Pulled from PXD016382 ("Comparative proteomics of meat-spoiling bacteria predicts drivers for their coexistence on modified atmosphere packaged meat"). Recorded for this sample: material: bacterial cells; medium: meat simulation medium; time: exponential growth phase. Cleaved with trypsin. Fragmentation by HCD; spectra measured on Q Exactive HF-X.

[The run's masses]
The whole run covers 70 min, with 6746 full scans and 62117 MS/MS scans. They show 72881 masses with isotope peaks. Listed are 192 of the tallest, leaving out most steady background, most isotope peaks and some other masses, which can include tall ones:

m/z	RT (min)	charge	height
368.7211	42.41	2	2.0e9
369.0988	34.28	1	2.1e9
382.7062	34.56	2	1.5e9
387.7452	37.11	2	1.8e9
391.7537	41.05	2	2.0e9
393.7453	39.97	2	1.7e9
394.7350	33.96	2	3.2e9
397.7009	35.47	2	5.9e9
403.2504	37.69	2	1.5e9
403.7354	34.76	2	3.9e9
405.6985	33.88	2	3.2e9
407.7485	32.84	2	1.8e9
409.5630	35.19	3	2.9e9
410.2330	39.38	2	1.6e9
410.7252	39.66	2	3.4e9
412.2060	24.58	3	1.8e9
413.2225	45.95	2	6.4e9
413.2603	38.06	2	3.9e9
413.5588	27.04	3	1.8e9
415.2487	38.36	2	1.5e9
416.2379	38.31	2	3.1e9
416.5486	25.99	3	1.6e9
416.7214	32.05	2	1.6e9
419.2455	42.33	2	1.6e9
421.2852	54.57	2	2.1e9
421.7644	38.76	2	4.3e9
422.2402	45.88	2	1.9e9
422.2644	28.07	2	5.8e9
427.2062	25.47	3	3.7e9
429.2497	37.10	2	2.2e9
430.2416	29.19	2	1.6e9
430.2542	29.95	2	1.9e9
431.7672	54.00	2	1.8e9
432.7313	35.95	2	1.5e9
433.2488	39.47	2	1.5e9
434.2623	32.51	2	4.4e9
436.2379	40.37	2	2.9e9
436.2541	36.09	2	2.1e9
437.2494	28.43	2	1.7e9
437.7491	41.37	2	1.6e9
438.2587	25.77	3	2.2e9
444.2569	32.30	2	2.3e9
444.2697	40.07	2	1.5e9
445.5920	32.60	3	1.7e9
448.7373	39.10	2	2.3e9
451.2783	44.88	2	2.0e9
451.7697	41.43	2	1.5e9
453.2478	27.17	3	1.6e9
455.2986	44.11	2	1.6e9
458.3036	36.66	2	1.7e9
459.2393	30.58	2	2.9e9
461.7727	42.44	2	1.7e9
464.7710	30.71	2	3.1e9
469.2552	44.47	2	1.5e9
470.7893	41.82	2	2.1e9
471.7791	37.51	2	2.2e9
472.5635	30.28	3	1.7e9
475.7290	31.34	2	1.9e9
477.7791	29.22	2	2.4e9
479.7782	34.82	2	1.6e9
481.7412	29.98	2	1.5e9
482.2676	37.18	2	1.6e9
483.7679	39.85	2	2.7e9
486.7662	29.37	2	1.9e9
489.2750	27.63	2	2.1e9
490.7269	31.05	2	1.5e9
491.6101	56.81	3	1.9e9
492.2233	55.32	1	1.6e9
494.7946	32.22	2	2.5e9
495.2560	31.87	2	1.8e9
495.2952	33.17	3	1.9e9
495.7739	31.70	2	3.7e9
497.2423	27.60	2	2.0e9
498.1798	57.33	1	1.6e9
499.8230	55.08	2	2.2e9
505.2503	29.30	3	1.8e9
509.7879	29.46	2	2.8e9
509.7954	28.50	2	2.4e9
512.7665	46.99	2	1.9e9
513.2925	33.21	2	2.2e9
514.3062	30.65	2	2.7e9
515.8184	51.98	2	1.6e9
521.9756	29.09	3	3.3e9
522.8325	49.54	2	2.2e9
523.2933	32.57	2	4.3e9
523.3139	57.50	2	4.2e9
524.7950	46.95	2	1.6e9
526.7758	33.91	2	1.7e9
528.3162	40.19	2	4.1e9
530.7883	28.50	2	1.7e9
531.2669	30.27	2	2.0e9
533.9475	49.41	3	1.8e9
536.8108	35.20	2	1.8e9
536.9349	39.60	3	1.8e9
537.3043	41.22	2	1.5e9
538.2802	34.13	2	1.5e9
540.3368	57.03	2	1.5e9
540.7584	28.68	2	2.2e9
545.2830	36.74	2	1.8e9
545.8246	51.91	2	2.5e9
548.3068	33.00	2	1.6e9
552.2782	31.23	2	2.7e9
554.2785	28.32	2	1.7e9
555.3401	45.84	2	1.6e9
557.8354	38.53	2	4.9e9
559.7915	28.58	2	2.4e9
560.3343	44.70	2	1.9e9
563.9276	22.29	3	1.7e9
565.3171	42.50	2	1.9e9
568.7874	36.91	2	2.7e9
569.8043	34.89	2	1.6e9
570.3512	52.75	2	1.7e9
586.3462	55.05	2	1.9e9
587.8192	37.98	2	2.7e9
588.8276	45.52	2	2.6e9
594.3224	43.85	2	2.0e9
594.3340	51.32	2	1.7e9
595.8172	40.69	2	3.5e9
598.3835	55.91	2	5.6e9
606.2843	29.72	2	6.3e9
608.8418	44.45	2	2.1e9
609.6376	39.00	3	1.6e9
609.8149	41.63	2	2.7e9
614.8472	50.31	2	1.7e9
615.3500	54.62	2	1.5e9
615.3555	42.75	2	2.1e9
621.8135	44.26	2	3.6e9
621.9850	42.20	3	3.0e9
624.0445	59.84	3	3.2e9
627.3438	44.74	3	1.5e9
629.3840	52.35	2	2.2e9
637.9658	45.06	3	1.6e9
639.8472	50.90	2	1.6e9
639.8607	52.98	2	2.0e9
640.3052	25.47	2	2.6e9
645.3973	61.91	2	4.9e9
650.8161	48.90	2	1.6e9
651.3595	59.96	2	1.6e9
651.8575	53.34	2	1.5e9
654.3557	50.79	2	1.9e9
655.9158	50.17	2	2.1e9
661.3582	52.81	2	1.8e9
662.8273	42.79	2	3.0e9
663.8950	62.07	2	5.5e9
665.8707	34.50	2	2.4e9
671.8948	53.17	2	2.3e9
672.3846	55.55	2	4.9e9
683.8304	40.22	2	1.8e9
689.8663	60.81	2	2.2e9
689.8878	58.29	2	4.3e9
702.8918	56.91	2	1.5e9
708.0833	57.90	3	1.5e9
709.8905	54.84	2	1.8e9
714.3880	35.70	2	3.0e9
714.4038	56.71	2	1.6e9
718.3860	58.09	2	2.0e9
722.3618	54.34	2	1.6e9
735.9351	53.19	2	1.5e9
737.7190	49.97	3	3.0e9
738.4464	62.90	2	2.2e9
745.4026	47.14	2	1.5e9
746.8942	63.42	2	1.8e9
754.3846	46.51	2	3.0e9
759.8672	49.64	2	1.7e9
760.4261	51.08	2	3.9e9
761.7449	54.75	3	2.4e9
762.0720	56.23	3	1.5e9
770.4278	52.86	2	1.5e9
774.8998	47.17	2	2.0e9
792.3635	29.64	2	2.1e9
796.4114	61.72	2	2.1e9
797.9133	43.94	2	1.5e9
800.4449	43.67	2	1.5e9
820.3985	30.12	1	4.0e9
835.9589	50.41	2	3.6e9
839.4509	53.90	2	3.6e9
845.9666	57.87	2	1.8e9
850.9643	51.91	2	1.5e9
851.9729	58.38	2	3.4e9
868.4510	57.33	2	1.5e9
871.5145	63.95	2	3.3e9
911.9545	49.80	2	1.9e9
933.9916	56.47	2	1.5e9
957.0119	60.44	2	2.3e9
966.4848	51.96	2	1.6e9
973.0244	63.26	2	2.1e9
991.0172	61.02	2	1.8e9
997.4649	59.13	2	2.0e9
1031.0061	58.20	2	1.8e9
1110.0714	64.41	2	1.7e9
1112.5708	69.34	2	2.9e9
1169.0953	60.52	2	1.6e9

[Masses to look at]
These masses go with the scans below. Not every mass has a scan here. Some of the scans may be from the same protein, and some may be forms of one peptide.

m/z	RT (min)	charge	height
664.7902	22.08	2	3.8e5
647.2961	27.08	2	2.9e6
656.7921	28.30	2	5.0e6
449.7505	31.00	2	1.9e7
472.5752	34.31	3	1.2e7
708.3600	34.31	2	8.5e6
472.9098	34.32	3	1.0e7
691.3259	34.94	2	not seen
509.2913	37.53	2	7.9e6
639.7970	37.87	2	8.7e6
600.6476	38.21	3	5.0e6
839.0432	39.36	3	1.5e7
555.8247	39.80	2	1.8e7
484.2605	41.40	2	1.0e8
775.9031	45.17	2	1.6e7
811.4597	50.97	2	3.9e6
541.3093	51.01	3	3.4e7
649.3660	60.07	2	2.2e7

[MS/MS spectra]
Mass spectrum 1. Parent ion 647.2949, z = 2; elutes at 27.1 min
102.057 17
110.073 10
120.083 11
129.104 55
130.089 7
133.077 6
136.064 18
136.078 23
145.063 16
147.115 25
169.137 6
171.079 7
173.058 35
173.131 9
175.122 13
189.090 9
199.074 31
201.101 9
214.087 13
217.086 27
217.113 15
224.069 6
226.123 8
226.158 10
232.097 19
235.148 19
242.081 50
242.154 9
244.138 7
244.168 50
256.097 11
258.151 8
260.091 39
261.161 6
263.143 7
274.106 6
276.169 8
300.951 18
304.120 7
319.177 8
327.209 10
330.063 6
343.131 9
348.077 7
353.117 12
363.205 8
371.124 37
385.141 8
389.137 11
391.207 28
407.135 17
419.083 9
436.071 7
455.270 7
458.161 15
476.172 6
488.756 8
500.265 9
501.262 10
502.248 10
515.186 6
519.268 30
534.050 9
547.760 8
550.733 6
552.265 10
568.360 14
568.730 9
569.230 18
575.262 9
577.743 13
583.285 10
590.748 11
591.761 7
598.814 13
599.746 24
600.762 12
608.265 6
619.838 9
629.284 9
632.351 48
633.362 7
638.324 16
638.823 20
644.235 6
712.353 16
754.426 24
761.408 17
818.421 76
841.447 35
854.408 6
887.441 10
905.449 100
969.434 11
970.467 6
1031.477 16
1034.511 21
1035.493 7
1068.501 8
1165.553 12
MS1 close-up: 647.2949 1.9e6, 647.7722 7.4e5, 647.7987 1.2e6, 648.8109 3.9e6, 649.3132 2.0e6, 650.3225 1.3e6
Explained peaks: y1 (147.115); y2 (244.168); y3 (391.207); y4 (519.268); y5 (632.351); y7 (818.421); y8 (905.449); b2 (173.058); b3 (260.091); b4 (389.137); b5 (476.172); y1-H2O (129.104); y1-NH3 (130.089); y2-H2O (226.158); y3-CH4SO (327.209); y4-CH4SO (455.270); y7-CH4SO (754.426); y8-H2O (887.441); y10-H2O(2+) (552.265); b3-H2O (242.081); b4-H2O (371.124); b5-H2O (458.161); b6-H2O (515.186); a2 (145.063); a3 (232.097); internal GSE-H2O (256.097); internal GSE (274.106); internal SES (304.120); Imm-E (102.057)
Rank 1: DGSESGEIQM[+15.9949]PK
Confidence: high, 99%
From: Multidrug ABC transporter ATP-binding protein (CKN69_10305, A0A7Z8CXA4)

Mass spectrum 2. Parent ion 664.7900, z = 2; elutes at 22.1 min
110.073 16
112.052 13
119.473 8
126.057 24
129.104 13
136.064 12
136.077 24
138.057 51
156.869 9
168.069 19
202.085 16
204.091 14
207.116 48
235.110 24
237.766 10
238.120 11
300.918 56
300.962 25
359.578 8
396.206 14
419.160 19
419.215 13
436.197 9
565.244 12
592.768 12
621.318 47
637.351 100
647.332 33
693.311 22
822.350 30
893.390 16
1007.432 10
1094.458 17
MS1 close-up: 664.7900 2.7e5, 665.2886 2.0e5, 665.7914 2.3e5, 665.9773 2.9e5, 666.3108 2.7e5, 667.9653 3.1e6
Explained peaks: y3 (436.197); y4 (565.244); y5 (693.311); y6 (822.350); y7 (893.390); y8 (1007.432); y9 (1094.458); b2 (235.110); b4-NH3 (419.160); a2 (207.116); Imm-Y (136.077)
Rank 1: AYSNAEQEM[+15.9949]NR
Confidence: high, 99%
From: Multidrug ABC transporter ATP-binding protein (CKN69_10305, A0A7Z8CXA4)

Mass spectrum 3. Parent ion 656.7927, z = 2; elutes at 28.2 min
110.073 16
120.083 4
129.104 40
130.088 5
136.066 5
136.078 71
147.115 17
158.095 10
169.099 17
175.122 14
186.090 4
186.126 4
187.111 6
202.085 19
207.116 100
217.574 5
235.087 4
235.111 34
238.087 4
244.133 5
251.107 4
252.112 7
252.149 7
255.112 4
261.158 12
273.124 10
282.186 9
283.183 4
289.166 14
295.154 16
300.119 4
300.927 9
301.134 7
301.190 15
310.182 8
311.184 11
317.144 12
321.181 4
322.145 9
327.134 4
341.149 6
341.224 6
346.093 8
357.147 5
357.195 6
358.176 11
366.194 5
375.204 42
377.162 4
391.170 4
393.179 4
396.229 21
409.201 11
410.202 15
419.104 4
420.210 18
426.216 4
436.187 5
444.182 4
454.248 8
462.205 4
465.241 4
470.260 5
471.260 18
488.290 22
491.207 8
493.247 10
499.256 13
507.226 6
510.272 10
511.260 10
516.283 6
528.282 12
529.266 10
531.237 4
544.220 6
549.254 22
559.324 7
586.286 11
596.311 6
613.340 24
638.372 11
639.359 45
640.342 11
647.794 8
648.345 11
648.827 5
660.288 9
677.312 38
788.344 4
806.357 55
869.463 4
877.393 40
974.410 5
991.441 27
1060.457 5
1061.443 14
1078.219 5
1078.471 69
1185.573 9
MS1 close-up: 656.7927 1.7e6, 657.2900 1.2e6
Compared with scan 2, the neutral mass is about 15.99 Da lighter. The peaks in common include scan 2's b2. Shifted by that mass: that scan's y3 to 420.210, y4 to 549.254, y5 to 677.312, y6 to 806.357, y7 to 877.393.
Explained peaks: y1 (175.122); y2 (289.166); y3 (420.210); y4 (549.254); y5 (677.312); y6 (806.357); y7 (877.393); y8 (991.441); y9 (1078.471); b2 (235.111); b3 (322.145); b4 (436.187); b5 (507.226); y1-NH3 (158.095); y4-H2O (531.237); y5-NH3 (660.288); y6-H2O (788.344); y8-NH3 (974.410); y9-H2O (1060.457); y9-NH3 (1061.443); a2 (207.116); p-H2O(2+) (647.794); internal NA (186.090); internal SN (202.085); internal YS (251.107); internal SNA-H2O (255.112); internal SNA (273.124); Imm-Y (136.078)
Rank 1: AYSNAEQEMNR
Confidence: high, 99%
From: Multidrug ABC transporter ATP-binding protein (CKN69_10305, A0A7Z8CXA4)

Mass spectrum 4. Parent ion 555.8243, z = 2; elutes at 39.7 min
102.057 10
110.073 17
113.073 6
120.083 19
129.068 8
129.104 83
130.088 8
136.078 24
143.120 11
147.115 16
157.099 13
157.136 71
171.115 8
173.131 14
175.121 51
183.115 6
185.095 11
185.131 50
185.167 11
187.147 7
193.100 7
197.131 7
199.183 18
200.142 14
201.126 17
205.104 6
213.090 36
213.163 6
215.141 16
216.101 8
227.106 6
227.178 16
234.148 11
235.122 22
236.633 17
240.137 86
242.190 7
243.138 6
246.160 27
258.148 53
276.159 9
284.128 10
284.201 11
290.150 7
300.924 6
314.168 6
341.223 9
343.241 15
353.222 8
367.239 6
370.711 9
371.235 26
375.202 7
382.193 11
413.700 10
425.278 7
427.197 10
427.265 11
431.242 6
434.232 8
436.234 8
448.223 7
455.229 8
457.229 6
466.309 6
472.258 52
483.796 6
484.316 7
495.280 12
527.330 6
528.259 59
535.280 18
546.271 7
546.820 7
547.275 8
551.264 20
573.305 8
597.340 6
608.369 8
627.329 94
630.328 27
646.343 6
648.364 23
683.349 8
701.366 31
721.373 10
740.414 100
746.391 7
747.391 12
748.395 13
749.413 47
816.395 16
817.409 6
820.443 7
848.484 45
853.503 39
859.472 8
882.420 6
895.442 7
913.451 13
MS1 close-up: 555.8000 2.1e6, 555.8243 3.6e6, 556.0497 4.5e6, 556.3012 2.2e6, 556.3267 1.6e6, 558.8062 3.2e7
Explained peaks: y1 (175.121); y2 (290.150); y4 (528.259); y5 (627.329); y5(2+) (314.168); y6 (740.414); y6(2+) (370.711); y7 (853.503); y8(2+) (483.796); b3 (258.148); b4 (371.235); b5 (484.316); b3-H2O (240.137); b4-H2O (353.222); b5-H2O (466.309); a4 (343.241); p-H2O(2+) (546.820); Imm-H (110.073)
Rank 1: GSLLLVTHDR
Confidence: high, 99%
From: Multidrug ABC transporter ATP-binding protein (CKN69_10305, A0A7Z8CXA4)

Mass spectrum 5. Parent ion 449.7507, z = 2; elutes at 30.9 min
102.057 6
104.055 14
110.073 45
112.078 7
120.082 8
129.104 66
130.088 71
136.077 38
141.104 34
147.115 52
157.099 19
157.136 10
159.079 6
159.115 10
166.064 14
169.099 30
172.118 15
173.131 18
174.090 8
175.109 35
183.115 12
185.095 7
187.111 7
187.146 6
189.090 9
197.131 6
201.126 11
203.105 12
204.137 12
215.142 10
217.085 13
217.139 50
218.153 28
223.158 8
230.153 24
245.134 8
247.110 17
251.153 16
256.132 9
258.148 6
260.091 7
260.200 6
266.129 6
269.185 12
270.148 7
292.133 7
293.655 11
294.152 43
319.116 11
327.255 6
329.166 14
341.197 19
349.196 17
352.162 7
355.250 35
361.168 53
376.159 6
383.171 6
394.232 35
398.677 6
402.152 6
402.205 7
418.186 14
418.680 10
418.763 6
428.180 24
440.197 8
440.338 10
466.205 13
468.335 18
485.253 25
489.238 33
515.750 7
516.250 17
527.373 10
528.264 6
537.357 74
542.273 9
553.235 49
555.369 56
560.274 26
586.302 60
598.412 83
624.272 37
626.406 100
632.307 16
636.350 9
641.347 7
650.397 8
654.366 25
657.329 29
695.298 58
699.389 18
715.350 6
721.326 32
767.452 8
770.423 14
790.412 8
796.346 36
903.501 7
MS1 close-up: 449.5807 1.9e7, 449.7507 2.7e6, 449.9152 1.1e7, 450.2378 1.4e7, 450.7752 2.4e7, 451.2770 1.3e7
Explained peaks: y1 (147.115); y2 (204.137); y3 (341.197); y6 (654.366); y7 (767.452); b2 (245.134); y1-H2O (129.104); y1-NH3 (130.088); y2-NH3 (187.111); y6-H2O (636.350); a2 (217.139); Imm-E (102.057); Imm-M (104.055); Imm-H (110.073)
Rank 1: MIELAHGK
Confidence: fairly high, 95%
From: Multidrug ABC transporter ATP-binding protein (CKN69_10305, A0A7Z8CXA4)
Likely co-fragmented peptide: RVVISAPASGDM[+15.9949]K/3 at m/z 449.58, with y2 (294.152); b3 (355.250); y4 (466.205); b4 (468.335); y5 (553.235); b5 (555.369); y6 (624.272); b6 (626.406); y7 (721.326)

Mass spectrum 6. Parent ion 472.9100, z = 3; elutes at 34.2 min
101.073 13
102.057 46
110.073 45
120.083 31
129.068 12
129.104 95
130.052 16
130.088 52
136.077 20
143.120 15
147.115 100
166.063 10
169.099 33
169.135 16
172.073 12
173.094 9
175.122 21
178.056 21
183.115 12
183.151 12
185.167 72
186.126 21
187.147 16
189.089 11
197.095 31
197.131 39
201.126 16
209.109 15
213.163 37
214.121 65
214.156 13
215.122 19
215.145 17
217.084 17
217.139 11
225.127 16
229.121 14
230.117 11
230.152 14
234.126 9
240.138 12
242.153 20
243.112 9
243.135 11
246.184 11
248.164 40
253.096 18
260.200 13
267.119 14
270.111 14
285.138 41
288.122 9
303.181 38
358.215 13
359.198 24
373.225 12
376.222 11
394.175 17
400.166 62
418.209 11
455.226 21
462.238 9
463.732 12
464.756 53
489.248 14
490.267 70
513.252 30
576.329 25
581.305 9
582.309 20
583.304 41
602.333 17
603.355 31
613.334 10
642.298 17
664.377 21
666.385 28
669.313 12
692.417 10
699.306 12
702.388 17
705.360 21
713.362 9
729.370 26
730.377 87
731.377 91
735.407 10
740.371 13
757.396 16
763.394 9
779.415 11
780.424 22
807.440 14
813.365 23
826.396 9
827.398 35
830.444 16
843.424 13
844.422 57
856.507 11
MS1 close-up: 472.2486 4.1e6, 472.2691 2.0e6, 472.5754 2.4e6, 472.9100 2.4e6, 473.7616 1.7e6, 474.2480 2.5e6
Explained peaks: y1 (147.115); y2 (248.164); y3 (376.222); y4 (490.267); y5 (603.355); y6(2+) (359.198); b2 (285.138); b3 (400.166); b4 (513.252); b5 (642.298); b7 (813.365); b8(2+) (463.732); y1-H2O (129.104); y1-NH3 (130.088); y2-H2O (230.152); y3-H2O (358.215); y7-NH3 (757.396); Imm-Q (101.073); Imm-E (102.057); Imm-H (110.073); Imm-F (120.083)
Rank 1: FHDLEGNLNQTK as its M+1 isotope
Confidence: high, 99%
From: Multidrug ABC transporter ATP-binding protein (CKN69_10305, A0A7Z8CXA4)

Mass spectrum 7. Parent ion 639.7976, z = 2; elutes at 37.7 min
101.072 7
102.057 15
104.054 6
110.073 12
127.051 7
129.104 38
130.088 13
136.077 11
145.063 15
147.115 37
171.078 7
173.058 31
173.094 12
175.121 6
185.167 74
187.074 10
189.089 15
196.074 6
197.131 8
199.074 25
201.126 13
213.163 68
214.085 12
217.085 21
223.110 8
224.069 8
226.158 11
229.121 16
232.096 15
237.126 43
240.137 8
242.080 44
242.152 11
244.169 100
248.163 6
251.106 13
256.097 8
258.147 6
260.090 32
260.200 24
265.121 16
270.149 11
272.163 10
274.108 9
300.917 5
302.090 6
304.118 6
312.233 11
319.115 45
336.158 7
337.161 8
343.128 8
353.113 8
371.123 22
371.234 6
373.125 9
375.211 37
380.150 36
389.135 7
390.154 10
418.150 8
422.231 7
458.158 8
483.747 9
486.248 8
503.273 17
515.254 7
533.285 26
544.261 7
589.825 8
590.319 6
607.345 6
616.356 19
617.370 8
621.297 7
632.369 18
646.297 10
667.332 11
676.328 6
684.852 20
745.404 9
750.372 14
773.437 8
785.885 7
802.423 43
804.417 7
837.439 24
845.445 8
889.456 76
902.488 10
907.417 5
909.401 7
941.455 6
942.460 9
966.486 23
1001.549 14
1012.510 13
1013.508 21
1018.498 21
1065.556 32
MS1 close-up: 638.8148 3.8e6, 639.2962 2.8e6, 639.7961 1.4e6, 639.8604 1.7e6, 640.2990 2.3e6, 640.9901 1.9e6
Explained peaks: y1 (147.115); y2 (244.169); y3 (375.211); y4 (503.273); y5 (616.356); y6 (745.404); y7 (802.423); y8 (889.456); y9 (1018.498); b2 (173.058); b3 (260.090); b4 (389.135); y1-H2O (129.104); y1-NH3 (130.088); y2-H2O (226.158); y4-NH3 (486.248); y10-H2O(2+) (544.261); b3-H2O (242.080); b4-H2O (371.123); b5-H2O (458.158); a2 (145.063); a3 (232.096); internal GSE-H2O (256.097); internal GSE (274.108); internal SES (304.118); Imm-Q (101.072); Imm-E (102.057); Imm-M (104.054)
Rank 1: DGSESGEIQMPK as its M+1 isotope
Confidence: high, 99%
From: Multidrug ABC transporter ATP-binding protein (CKN69_10305, A0A7Z8CXA4)

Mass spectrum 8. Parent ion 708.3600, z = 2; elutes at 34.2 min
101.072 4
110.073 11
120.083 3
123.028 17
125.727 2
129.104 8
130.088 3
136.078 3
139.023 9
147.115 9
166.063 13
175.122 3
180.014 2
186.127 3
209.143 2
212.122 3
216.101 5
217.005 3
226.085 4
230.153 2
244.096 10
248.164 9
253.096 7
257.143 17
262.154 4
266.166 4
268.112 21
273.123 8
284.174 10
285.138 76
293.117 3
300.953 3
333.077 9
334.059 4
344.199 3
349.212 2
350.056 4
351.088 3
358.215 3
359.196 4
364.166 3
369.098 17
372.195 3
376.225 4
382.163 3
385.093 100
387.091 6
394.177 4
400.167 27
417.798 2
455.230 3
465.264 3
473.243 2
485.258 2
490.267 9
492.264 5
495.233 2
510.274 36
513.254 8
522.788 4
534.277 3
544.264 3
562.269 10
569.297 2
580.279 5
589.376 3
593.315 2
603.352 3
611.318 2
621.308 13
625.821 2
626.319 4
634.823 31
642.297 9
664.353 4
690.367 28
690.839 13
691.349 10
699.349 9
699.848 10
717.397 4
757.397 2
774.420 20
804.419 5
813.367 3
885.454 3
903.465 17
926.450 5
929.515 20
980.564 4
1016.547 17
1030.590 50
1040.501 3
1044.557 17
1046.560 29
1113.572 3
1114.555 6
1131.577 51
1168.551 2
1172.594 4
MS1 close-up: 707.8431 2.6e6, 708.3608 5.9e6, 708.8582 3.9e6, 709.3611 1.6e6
Explained peaks: y1 (147.115); y2 (248.164); y3 (376.225); y4 (490.267); y5 (603.352); y6 (717.397); y7 (774.420); y8 (903.465); y9 (1016.547); y10 (1131.577); y11(2+) (634.823); b2 (285.138); b3 (400.167); b4 (513.254); b5 (642.297); b7 (813.367); b8 (926.450); b9 (1040.501); b10 (1168.551); y1-H2O (129.104); y1-NH3 (130.088); y2-H2O (230.153); y3-H2O (358.215); y4-NH3 (473.243); y7-NH3 (757.397); y8-H2O (885.454); y10-H2O (1113.572); y10-NH3 (1114.555); y11-H2O(2+) (625.821); a2 (257.143); a4 (485.258); p-H2O(2+) (699.349); p-NH3(2+) (699.848); Imm-Q (101.072); Imm-H (110.073); Imm-F (120.083)
Rank 1: FHDLEGNLNQTK
Confidence: high, 99%
From: Multidrug ABC transporter ATP-binding protein (CKN69_10305, A0A7Z8CXA4)

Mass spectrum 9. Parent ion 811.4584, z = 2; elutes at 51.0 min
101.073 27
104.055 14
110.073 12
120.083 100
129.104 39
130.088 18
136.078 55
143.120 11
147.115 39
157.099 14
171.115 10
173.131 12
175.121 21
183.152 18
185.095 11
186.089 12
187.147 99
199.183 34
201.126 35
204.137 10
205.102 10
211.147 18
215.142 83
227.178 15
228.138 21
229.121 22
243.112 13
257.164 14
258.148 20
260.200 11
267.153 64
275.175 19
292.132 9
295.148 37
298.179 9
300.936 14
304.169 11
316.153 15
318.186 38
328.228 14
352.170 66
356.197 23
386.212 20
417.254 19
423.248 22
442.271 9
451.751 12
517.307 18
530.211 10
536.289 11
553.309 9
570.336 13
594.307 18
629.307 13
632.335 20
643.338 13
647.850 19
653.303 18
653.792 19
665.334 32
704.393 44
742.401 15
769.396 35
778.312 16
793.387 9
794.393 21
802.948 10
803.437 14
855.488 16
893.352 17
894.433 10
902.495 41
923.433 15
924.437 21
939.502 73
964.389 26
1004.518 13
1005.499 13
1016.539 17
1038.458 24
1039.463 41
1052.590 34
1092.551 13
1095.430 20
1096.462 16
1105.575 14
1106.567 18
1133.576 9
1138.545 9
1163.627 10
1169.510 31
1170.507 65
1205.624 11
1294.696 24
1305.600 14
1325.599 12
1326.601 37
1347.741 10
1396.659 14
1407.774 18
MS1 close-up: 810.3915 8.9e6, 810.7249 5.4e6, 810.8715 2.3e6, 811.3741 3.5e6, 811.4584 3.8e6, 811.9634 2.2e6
Explained peaks: y1 (147.115); y2 (275.175); y4 (517.307); y5 (632.335); y6 (769.396); y8 (939.502); y9 (1052.590); y11 (1294.696); y11(2+) (647.850); y12 (1407.774); y12(2+) (704.393); b2 (215.142); b3 (328.228); b4 (442.271); b5 (570.336); b10(2+) (553.309); b12 (1347.741); y1-H2O (129.104); y1-NH3 (130.088); y2-H2O (257.164); y2-NH3 (258.148); y3-H2O (386.212); y10-NH3 (1163.627); a2 (187.147); p-NH3(2+) (802.948); internal LNQ (356.197); Imm-Q (101.073); Imm-H (110.073)
Rank 1: TILNQLGIHDLEQK
Confidence: high, 99%
From: Multidrug ABC transporter ATP-binding protein (CKN69_10305, A0A7Z8CXA4)
Likely co-fragmented peptide: FFGVMDEEAGQAYR/2 at m/z 810.37, with y1 (175.121); b2 (295.148); b3 (352.170); y5 (594.307); y7 (794.393); y8 (923.433); y9 (1038.458); y10 (1169.510); y12 (1325.599)

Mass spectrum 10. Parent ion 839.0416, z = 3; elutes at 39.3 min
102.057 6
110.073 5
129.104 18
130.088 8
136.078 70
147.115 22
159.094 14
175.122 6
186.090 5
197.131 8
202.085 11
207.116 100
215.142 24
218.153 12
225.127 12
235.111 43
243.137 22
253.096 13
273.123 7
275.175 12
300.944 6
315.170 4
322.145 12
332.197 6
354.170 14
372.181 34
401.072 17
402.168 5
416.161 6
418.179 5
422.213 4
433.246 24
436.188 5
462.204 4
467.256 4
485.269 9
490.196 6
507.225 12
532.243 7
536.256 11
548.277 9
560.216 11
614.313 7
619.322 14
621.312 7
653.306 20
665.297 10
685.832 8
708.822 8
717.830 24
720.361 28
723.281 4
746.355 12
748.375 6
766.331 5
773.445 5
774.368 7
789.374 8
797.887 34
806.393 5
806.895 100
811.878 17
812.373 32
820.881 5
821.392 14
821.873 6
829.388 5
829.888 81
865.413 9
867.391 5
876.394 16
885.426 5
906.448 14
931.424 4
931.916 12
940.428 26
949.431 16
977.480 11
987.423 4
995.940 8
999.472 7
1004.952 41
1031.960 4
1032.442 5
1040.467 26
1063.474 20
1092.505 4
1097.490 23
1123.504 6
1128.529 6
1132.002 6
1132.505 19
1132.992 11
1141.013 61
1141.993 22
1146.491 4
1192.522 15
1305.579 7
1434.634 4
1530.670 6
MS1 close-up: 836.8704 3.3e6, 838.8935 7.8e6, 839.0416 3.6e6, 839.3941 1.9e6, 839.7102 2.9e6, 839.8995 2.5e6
Against scan 3, this peptide measures about 1202.53 Da heavier. Shared peaks include scan 3's b2, b3, b4 and b5.
Explained peaks: y1 (147.115); y2 (218.153); y3 (332.197); y4 (433.246); y5 (548.277); y7 (720.361); y8 (906.448); y9 (977.480); y10 (1092.505); y13(2+) (746.355); y14(2+) (811.878); y15(2+) (876.394); y16(2+) (940.428); y17(2+) (1004.952); y18(2+) (1040.467); y19(2+) (1097.490); y20(2+) (1141.013); b2 (235.111); b3 (322.145); b4 (436.188); b5 (507.225); y1-H2O (129.104); y1-NH3 (130.088); y3-NH3 (315.170); y15-H2O(2+) (867.391); y16-H2O(2+) (931.424); y16-NH3(2+) (931.916); y17-H2O(2+) (995.940); y18-NH3(2+) (1031.960); y20-H2O(2+) (1132.002); y20-NH3(2+) (1132.505); b4-H2O (418.179); b5-NH3 (490.196); a2 (207.116); internal NA (186.090); internal SN (202.085); internal SNA (273.123); internal SNAE (402.168); Imm-E (102.057); Imm-Y (136.078); Imm-W (159.094)
Rank 1: AYSNAEQEMNREDAWTADTNAK
Confidence: high, 99%
From: Multidrug ABC transporter ATP-binding protein (CKN69_10305, A0A7Z8CXA4)
Likely co-fragmented peptide: EIELENHFENM[+15.9949]GAK/2 at m/z 838.89, with b2 (243.137); y3 (275.175); b3 (372.181); y4 (422.213); b4 (485.269); y5 (536.256); b5 (614.313); y6 (665.297); y7 (812.373); b7 (865.413); y8 (949.431); y9 (1063.474); y10 (1192.522); b13 (1530.670)

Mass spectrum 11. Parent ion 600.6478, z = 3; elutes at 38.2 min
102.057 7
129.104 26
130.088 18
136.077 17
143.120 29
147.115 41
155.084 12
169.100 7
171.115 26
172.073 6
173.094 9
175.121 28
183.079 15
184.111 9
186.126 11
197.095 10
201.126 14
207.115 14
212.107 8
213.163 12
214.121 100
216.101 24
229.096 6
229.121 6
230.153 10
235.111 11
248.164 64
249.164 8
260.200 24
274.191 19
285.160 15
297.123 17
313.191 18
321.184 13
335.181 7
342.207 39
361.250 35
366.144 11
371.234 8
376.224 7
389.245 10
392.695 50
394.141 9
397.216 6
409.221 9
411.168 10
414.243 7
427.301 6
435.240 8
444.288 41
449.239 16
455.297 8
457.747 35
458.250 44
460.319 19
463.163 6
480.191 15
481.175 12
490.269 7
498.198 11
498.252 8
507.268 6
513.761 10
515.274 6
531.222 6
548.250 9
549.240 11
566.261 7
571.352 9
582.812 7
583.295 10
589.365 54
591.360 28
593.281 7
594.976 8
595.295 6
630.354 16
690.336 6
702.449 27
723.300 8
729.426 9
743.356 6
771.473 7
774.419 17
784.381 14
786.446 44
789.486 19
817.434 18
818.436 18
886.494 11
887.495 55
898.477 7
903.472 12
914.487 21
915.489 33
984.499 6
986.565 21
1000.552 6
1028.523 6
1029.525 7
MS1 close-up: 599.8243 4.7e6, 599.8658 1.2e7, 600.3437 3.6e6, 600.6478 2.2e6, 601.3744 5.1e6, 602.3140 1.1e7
Compared with scan 8, this peptide measures about 384.22 Da heavier. Shared peaks include that scan's y1, y2, y3, y4, y7 and y8. Moved by the same mass: scan 8's b3 to 784.381 (b6 here).
Explained peaks: y1 (147.115); y2 (248.164); y3 (376.224); y4 (490.269); y7 (774.419); y8 (903.472); b2 (229.121); b5(2+) (335.181); b6 (784.381); b6(2+) (392.695); b7(2+) (449.239); b8(2+) (513.761); y1-H2O (129.104); y1-NH3 (130.088); y2-H2O (230.153); b3-H2O(2+) (184.111); b4-NH3 (515.274); a2 (201.126); p-NH3(3+) (594.976); Imm-E (102.057)
Rank 1: IDRFHDLEGNLNQTK
Confidence: high, 99%
From: Multidrug ABC transporter ATP-binding protein (CKN69_10305, A0A7Z8CXA4)

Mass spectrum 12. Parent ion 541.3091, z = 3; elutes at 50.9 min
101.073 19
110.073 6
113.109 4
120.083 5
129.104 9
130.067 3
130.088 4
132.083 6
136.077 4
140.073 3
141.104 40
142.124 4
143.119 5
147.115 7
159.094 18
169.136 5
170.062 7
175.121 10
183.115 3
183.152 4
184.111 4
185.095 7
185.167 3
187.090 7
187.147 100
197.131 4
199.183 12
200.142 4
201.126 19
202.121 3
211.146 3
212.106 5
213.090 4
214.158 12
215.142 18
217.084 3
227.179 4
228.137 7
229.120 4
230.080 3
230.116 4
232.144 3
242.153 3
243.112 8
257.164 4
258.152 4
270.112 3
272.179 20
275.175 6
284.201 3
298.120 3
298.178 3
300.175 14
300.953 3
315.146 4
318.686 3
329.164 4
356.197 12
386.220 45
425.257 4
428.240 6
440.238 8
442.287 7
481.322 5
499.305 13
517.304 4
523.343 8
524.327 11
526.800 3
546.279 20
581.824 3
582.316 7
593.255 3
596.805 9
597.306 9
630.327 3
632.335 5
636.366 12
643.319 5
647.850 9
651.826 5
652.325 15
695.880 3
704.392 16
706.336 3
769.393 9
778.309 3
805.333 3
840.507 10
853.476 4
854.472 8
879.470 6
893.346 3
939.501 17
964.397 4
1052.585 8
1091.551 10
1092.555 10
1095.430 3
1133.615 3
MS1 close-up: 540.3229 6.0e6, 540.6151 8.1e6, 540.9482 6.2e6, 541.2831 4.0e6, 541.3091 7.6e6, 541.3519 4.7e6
Same neutral mass as scan 9, at another charge and at about the same time. The peaks in common include scan 9's y2, y4, y5, y6, y8, y9, y11(2+) and y12(2+).
Explained peaks: y1 (147.115); y2 (275.175); y4 (517.304); y5 (632.335); y6 (769.393); y8 (939.501); y9 (1052.585); y9(2+) (526.800); y11(2+) (647.850); y12(2+) (704.392); b2 (215.142); y1-H2O (129.104); y1-NH3 (130.088); y2-H2O (257.164); y2-NH3 (258.152); y10-H2O(2+) (581.824); y10-NH3(2+) (582.316); y12-NH3(2+) (695.880); b2-H2O (197.131); a2 (187.147); internal LGI (284.201); internal LNQ (356.197); Imm-Q (101.073); Imm-H (110.073)
Rank 1: TILNQLGIHDLEQK
Confidence: high, 99%
From: Multidrug ABC transporter ATP-binding protein (CKN69_10305, A0A7Z8CXA4)

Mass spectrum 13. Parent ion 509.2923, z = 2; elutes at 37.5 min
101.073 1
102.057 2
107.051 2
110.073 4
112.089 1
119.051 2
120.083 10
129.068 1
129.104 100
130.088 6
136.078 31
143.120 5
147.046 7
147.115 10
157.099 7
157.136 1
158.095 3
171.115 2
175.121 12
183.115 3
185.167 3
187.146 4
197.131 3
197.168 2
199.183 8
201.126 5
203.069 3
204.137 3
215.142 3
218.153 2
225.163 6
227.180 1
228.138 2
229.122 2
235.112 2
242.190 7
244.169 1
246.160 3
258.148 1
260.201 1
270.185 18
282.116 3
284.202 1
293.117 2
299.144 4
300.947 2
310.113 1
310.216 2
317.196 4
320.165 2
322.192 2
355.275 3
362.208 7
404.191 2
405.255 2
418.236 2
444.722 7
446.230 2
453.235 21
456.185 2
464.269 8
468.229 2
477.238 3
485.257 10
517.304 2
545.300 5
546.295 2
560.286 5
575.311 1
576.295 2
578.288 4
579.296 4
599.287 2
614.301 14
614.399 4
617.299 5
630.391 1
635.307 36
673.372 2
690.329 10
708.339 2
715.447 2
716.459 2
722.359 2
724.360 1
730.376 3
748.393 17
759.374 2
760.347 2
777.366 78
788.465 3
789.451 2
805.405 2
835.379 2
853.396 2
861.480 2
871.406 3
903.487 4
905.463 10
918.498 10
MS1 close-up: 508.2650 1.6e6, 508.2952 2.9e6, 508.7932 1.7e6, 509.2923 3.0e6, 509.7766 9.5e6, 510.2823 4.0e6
Explained peaks: y1 (147.115); y2 (204.137); y4 (362.208); y5 (477.238); y6 (578.288); y7 (635.307); y8 (748.393); y9 (861.480); y10 (918.498); b2 (157.099); b3 (270.185); y1-NH3 (130.088); y7-H2O (617.299); y8-H2O (730.376); a2 (129.104); a3 (242.190); internal GLI (284.202)
Rank 1: VGLIGTN[+0.9840]GTGK
Confidence: high, 99%
From: Multidrug ABC transporter ATP-binding protein (CKN69_10305, A0A7Z8CXA4)

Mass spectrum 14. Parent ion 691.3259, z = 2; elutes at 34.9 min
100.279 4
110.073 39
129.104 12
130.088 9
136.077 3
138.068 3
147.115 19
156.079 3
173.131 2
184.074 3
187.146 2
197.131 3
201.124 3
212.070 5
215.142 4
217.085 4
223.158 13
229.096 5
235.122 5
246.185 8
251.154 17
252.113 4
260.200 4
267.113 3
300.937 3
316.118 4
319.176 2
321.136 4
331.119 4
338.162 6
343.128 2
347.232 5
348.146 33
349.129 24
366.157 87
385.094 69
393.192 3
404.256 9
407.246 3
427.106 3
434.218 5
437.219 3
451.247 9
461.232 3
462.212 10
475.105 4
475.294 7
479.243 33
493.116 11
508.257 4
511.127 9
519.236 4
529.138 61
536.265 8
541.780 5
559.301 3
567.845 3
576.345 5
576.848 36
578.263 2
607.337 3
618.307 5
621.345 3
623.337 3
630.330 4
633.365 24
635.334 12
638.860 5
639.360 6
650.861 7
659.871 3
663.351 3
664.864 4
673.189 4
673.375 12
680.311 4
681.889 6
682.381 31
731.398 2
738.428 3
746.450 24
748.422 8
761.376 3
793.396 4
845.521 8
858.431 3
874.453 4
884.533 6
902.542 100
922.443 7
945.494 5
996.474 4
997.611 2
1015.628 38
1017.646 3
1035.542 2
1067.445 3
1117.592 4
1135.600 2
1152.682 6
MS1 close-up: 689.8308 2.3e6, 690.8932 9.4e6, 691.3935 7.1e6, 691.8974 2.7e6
Explained peaks: y3 (319.176); y6 (680.311); y7 (793.396); y8 (922.443); b2 (217.085); b4-H2O (343.128)
Rank 1: TDGSVEIVM[+15.9949]DGSR
Confidence: fairly high, 90%
From: Multidrug ABC transporter ATP-binding protein (CKN69_10305, A0A7Z8CXA4)
Likely co-fragmented peptide: NNHIGVIGTAGTVK/2 at m/z 690.89, with y1 (147.115); b2 (229.096); y2 (246.185); y3 (347.232); b3 (366.157); y4 (404.256); y5 (475.294); b4 (479.243); b5 (536.265); y6 (576.345); y7 (633.365); b6 (635.334); y8 (746.450); b7 (748.422); y9 (845.521); y10 (902.542); y11 (1015.628); b12 (1135.600); y12 (1152.682)

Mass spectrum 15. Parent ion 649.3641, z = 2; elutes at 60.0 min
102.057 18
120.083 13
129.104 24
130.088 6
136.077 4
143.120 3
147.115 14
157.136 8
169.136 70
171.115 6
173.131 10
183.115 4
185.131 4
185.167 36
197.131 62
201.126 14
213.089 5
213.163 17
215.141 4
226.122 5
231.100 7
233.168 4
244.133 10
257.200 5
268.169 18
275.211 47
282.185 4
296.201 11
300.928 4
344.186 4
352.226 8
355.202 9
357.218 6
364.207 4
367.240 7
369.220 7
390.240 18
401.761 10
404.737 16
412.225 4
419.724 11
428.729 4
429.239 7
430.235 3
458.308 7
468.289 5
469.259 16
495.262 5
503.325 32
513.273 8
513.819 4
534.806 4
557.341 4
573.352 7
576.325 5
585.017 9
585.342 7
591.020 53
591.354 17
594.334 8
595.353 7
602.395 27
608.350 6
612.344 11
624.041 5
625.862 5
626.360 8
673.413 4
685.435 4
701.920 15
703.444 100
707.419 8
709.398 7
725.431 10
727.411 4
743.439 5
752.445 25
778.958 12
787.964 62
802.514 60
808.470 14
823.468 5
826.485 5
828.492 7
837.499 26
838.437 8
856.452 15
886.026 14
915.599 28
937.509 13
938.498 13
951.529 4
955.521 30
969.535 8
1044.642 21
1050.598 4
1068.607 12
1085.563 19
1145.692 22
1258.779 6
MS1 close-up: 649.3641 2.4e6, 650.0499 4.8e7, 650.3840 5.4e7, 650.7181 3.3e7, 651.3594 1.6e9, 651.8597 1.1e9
Explained peaks: y1 (147.115); y5 (595.353); y7 (823.468); y8 (938.498); y9 (1085.563); b2 (213.163); y1-H2O (129.104); y1-NH3 (130.088); a2 (185.167); Imm-F (120.083)
Rank 1: VLFDDISFTIK
Confidence: fairly high, 90%
From: Multidrug ABC transporter ATP-binding protein (CKN69_10305, A0A7Z8CXA4)

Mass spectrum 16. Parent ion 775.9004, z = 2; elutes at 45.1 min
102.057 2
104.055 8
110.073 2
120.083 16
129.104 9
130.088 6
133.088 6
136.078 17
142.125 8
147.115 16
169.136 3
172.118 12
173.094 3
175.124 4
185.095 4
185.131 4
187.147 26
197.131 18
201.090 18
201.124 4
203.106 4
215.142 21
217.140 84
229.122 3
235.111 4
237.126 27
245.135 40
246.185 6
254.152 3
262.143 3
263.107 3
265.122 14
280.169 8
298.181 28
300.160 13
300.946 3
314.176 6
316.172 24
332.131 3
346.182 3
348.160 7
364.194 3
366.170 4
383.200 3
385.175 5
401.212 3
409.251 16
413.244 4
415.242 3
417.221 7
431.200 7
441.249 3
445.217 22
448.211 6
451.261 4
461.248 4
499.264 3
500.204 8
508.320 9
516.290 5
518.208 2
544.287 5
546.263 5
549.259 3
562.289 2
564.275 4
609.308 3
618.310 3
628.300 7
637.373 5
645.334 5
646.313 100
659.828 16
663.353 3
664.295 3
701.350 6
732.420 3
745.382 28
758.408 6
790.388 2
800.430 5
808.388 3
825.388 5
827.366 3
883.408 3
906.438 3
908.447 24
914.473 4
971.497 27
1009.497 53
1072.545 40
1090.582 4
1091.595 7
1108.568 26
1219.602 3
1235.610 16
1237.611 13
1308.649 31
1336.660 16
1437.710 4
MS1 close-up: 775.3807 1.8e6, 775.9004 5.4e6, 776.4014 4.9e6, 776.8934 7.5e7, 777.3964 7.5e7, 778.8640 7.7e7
Explained peaks: y1 (147.115); y2 (246.185); y3 (409.251); y4 (508.320); y6 (800.430); y7 (914.473); y8 (971.497); y9 (1072.545); y10 (1235.610); y10(2+) (618.310); y11 (1336.660); y12 (1437.710); b2 (215.142); y1-H2O (129.104); y1-NH3 (130.088); y10-H2O(2+) (609.308); y11-H2O(2+) (659.828); b2-H2O (197.131); b3-H2O (298.181); b4-H2O (461.248); b5-H2O (562.289); a2 (187.147); internal TTY-H2O (348.160); internal TTY (366.170); Imm-E (102.057); Imm-Y (136.078)
Rank 1: ITTYTGNYEVYVK
Confidence: high, 99%
From: Multidrug ABC transporter ATP-binding protein (CKN69_10305, A0A7Z8CXA4)

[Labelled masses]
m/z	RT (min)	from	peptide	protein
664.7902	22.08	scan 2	AYSNAEQEM[+15.9949]NR	Multidrug ABC transporter ATP-binding protein (A0A7Z8CXA4)
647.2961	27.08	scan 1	DGSESGEIQM[+15.9949]PK	Multidrug ABC transporter ATP-binding protein (A0A7Z8CXA4)
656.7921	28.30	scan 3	AYSNAEQEMNR	Multidrug ABC transporter ATP-binding protein (A0A7Z8CXA4)
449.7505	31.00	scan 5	MIELAHGK	Multidrug ABC transporter ATP-binding protein (A0A7Z8CXA4)
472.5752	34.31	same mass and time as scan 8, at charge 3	FHDLEGNLNQTK	Multidrug ABC transporter ATP-binding protein (A0A7Z8CXA4)
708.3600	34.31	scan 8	FHDLEGNLNQTK	Multidrug ABC transporter ATP-binding protein (A0A7Z8CXA4)
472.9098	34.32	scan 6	FHDLEGNLNQTK as its M+1 isotope	Multidrug ABC transporter ATP-binding protein (A0A7Z8CXA4)
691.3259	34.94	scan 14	TDGSVEIVM[+15.9949]DGSR	Multidrug ABC transporter ATP-binding protein (A0A7Z8CXA4)
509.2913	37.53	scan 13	VGLIGTN[+0.9840]GTGK	Multidrug ABC transporter ATP-binding protein (A0A7Z8CXA4)
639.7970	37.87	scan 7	DGSESGEIQMPK as its M+1 isotope	Multidrug ABC transporter ATP-binding protein (A0A7Z8CXA4)
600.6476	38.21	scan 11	IDRFHDLEGNLNQTK	Multidrug ABC transporter ATP-binding protein (A0A7Z8CXA4)
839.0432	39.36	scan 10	AYSNAEQEMNREDAWTADTNAK	Multidrug ABC transporter ATP-binding protein (A0A7Z8CXA4)
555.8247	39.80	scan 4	GSLLLVTHDR	Multidrug ABC transporter ATP-binding protein (A0A7Z8CXA4)
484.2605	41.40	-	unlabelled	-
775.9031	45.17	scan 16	ITTYTGNYEVYVK	Multidrug ABC transporter ATP-binding protein (A0A7Z8CXA4)
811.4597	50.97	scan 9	TILNQLGIHDLEQK	Multidrug ABC transporter ATP-binding protein (A0A7Z8CXA4)
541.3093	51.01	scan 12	TILNQLGIHDLEQK	Multidrug ABC transporter ATP-binding protein (A0A7Z8CXA4)
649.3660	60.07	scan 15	VLFDDISFTIK	Multidrug ABC transporter ATP-binding protein (A0A7Z8CXA4)

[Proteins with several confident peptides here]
- Scans 1, 2, 3, 4, 5, 6, 7, 8, 9, 10, 11, 12, 13, 14, 15 and 16: 12 peptides of Multidrug ABC transporter ATP-binding protein (CKN69_10305, A0A7Z8CXA4). These scans cover residues 17-27, 32-42, 53-64, 120-155, 206-215, 225-245 and 287-314 of its 628 residues.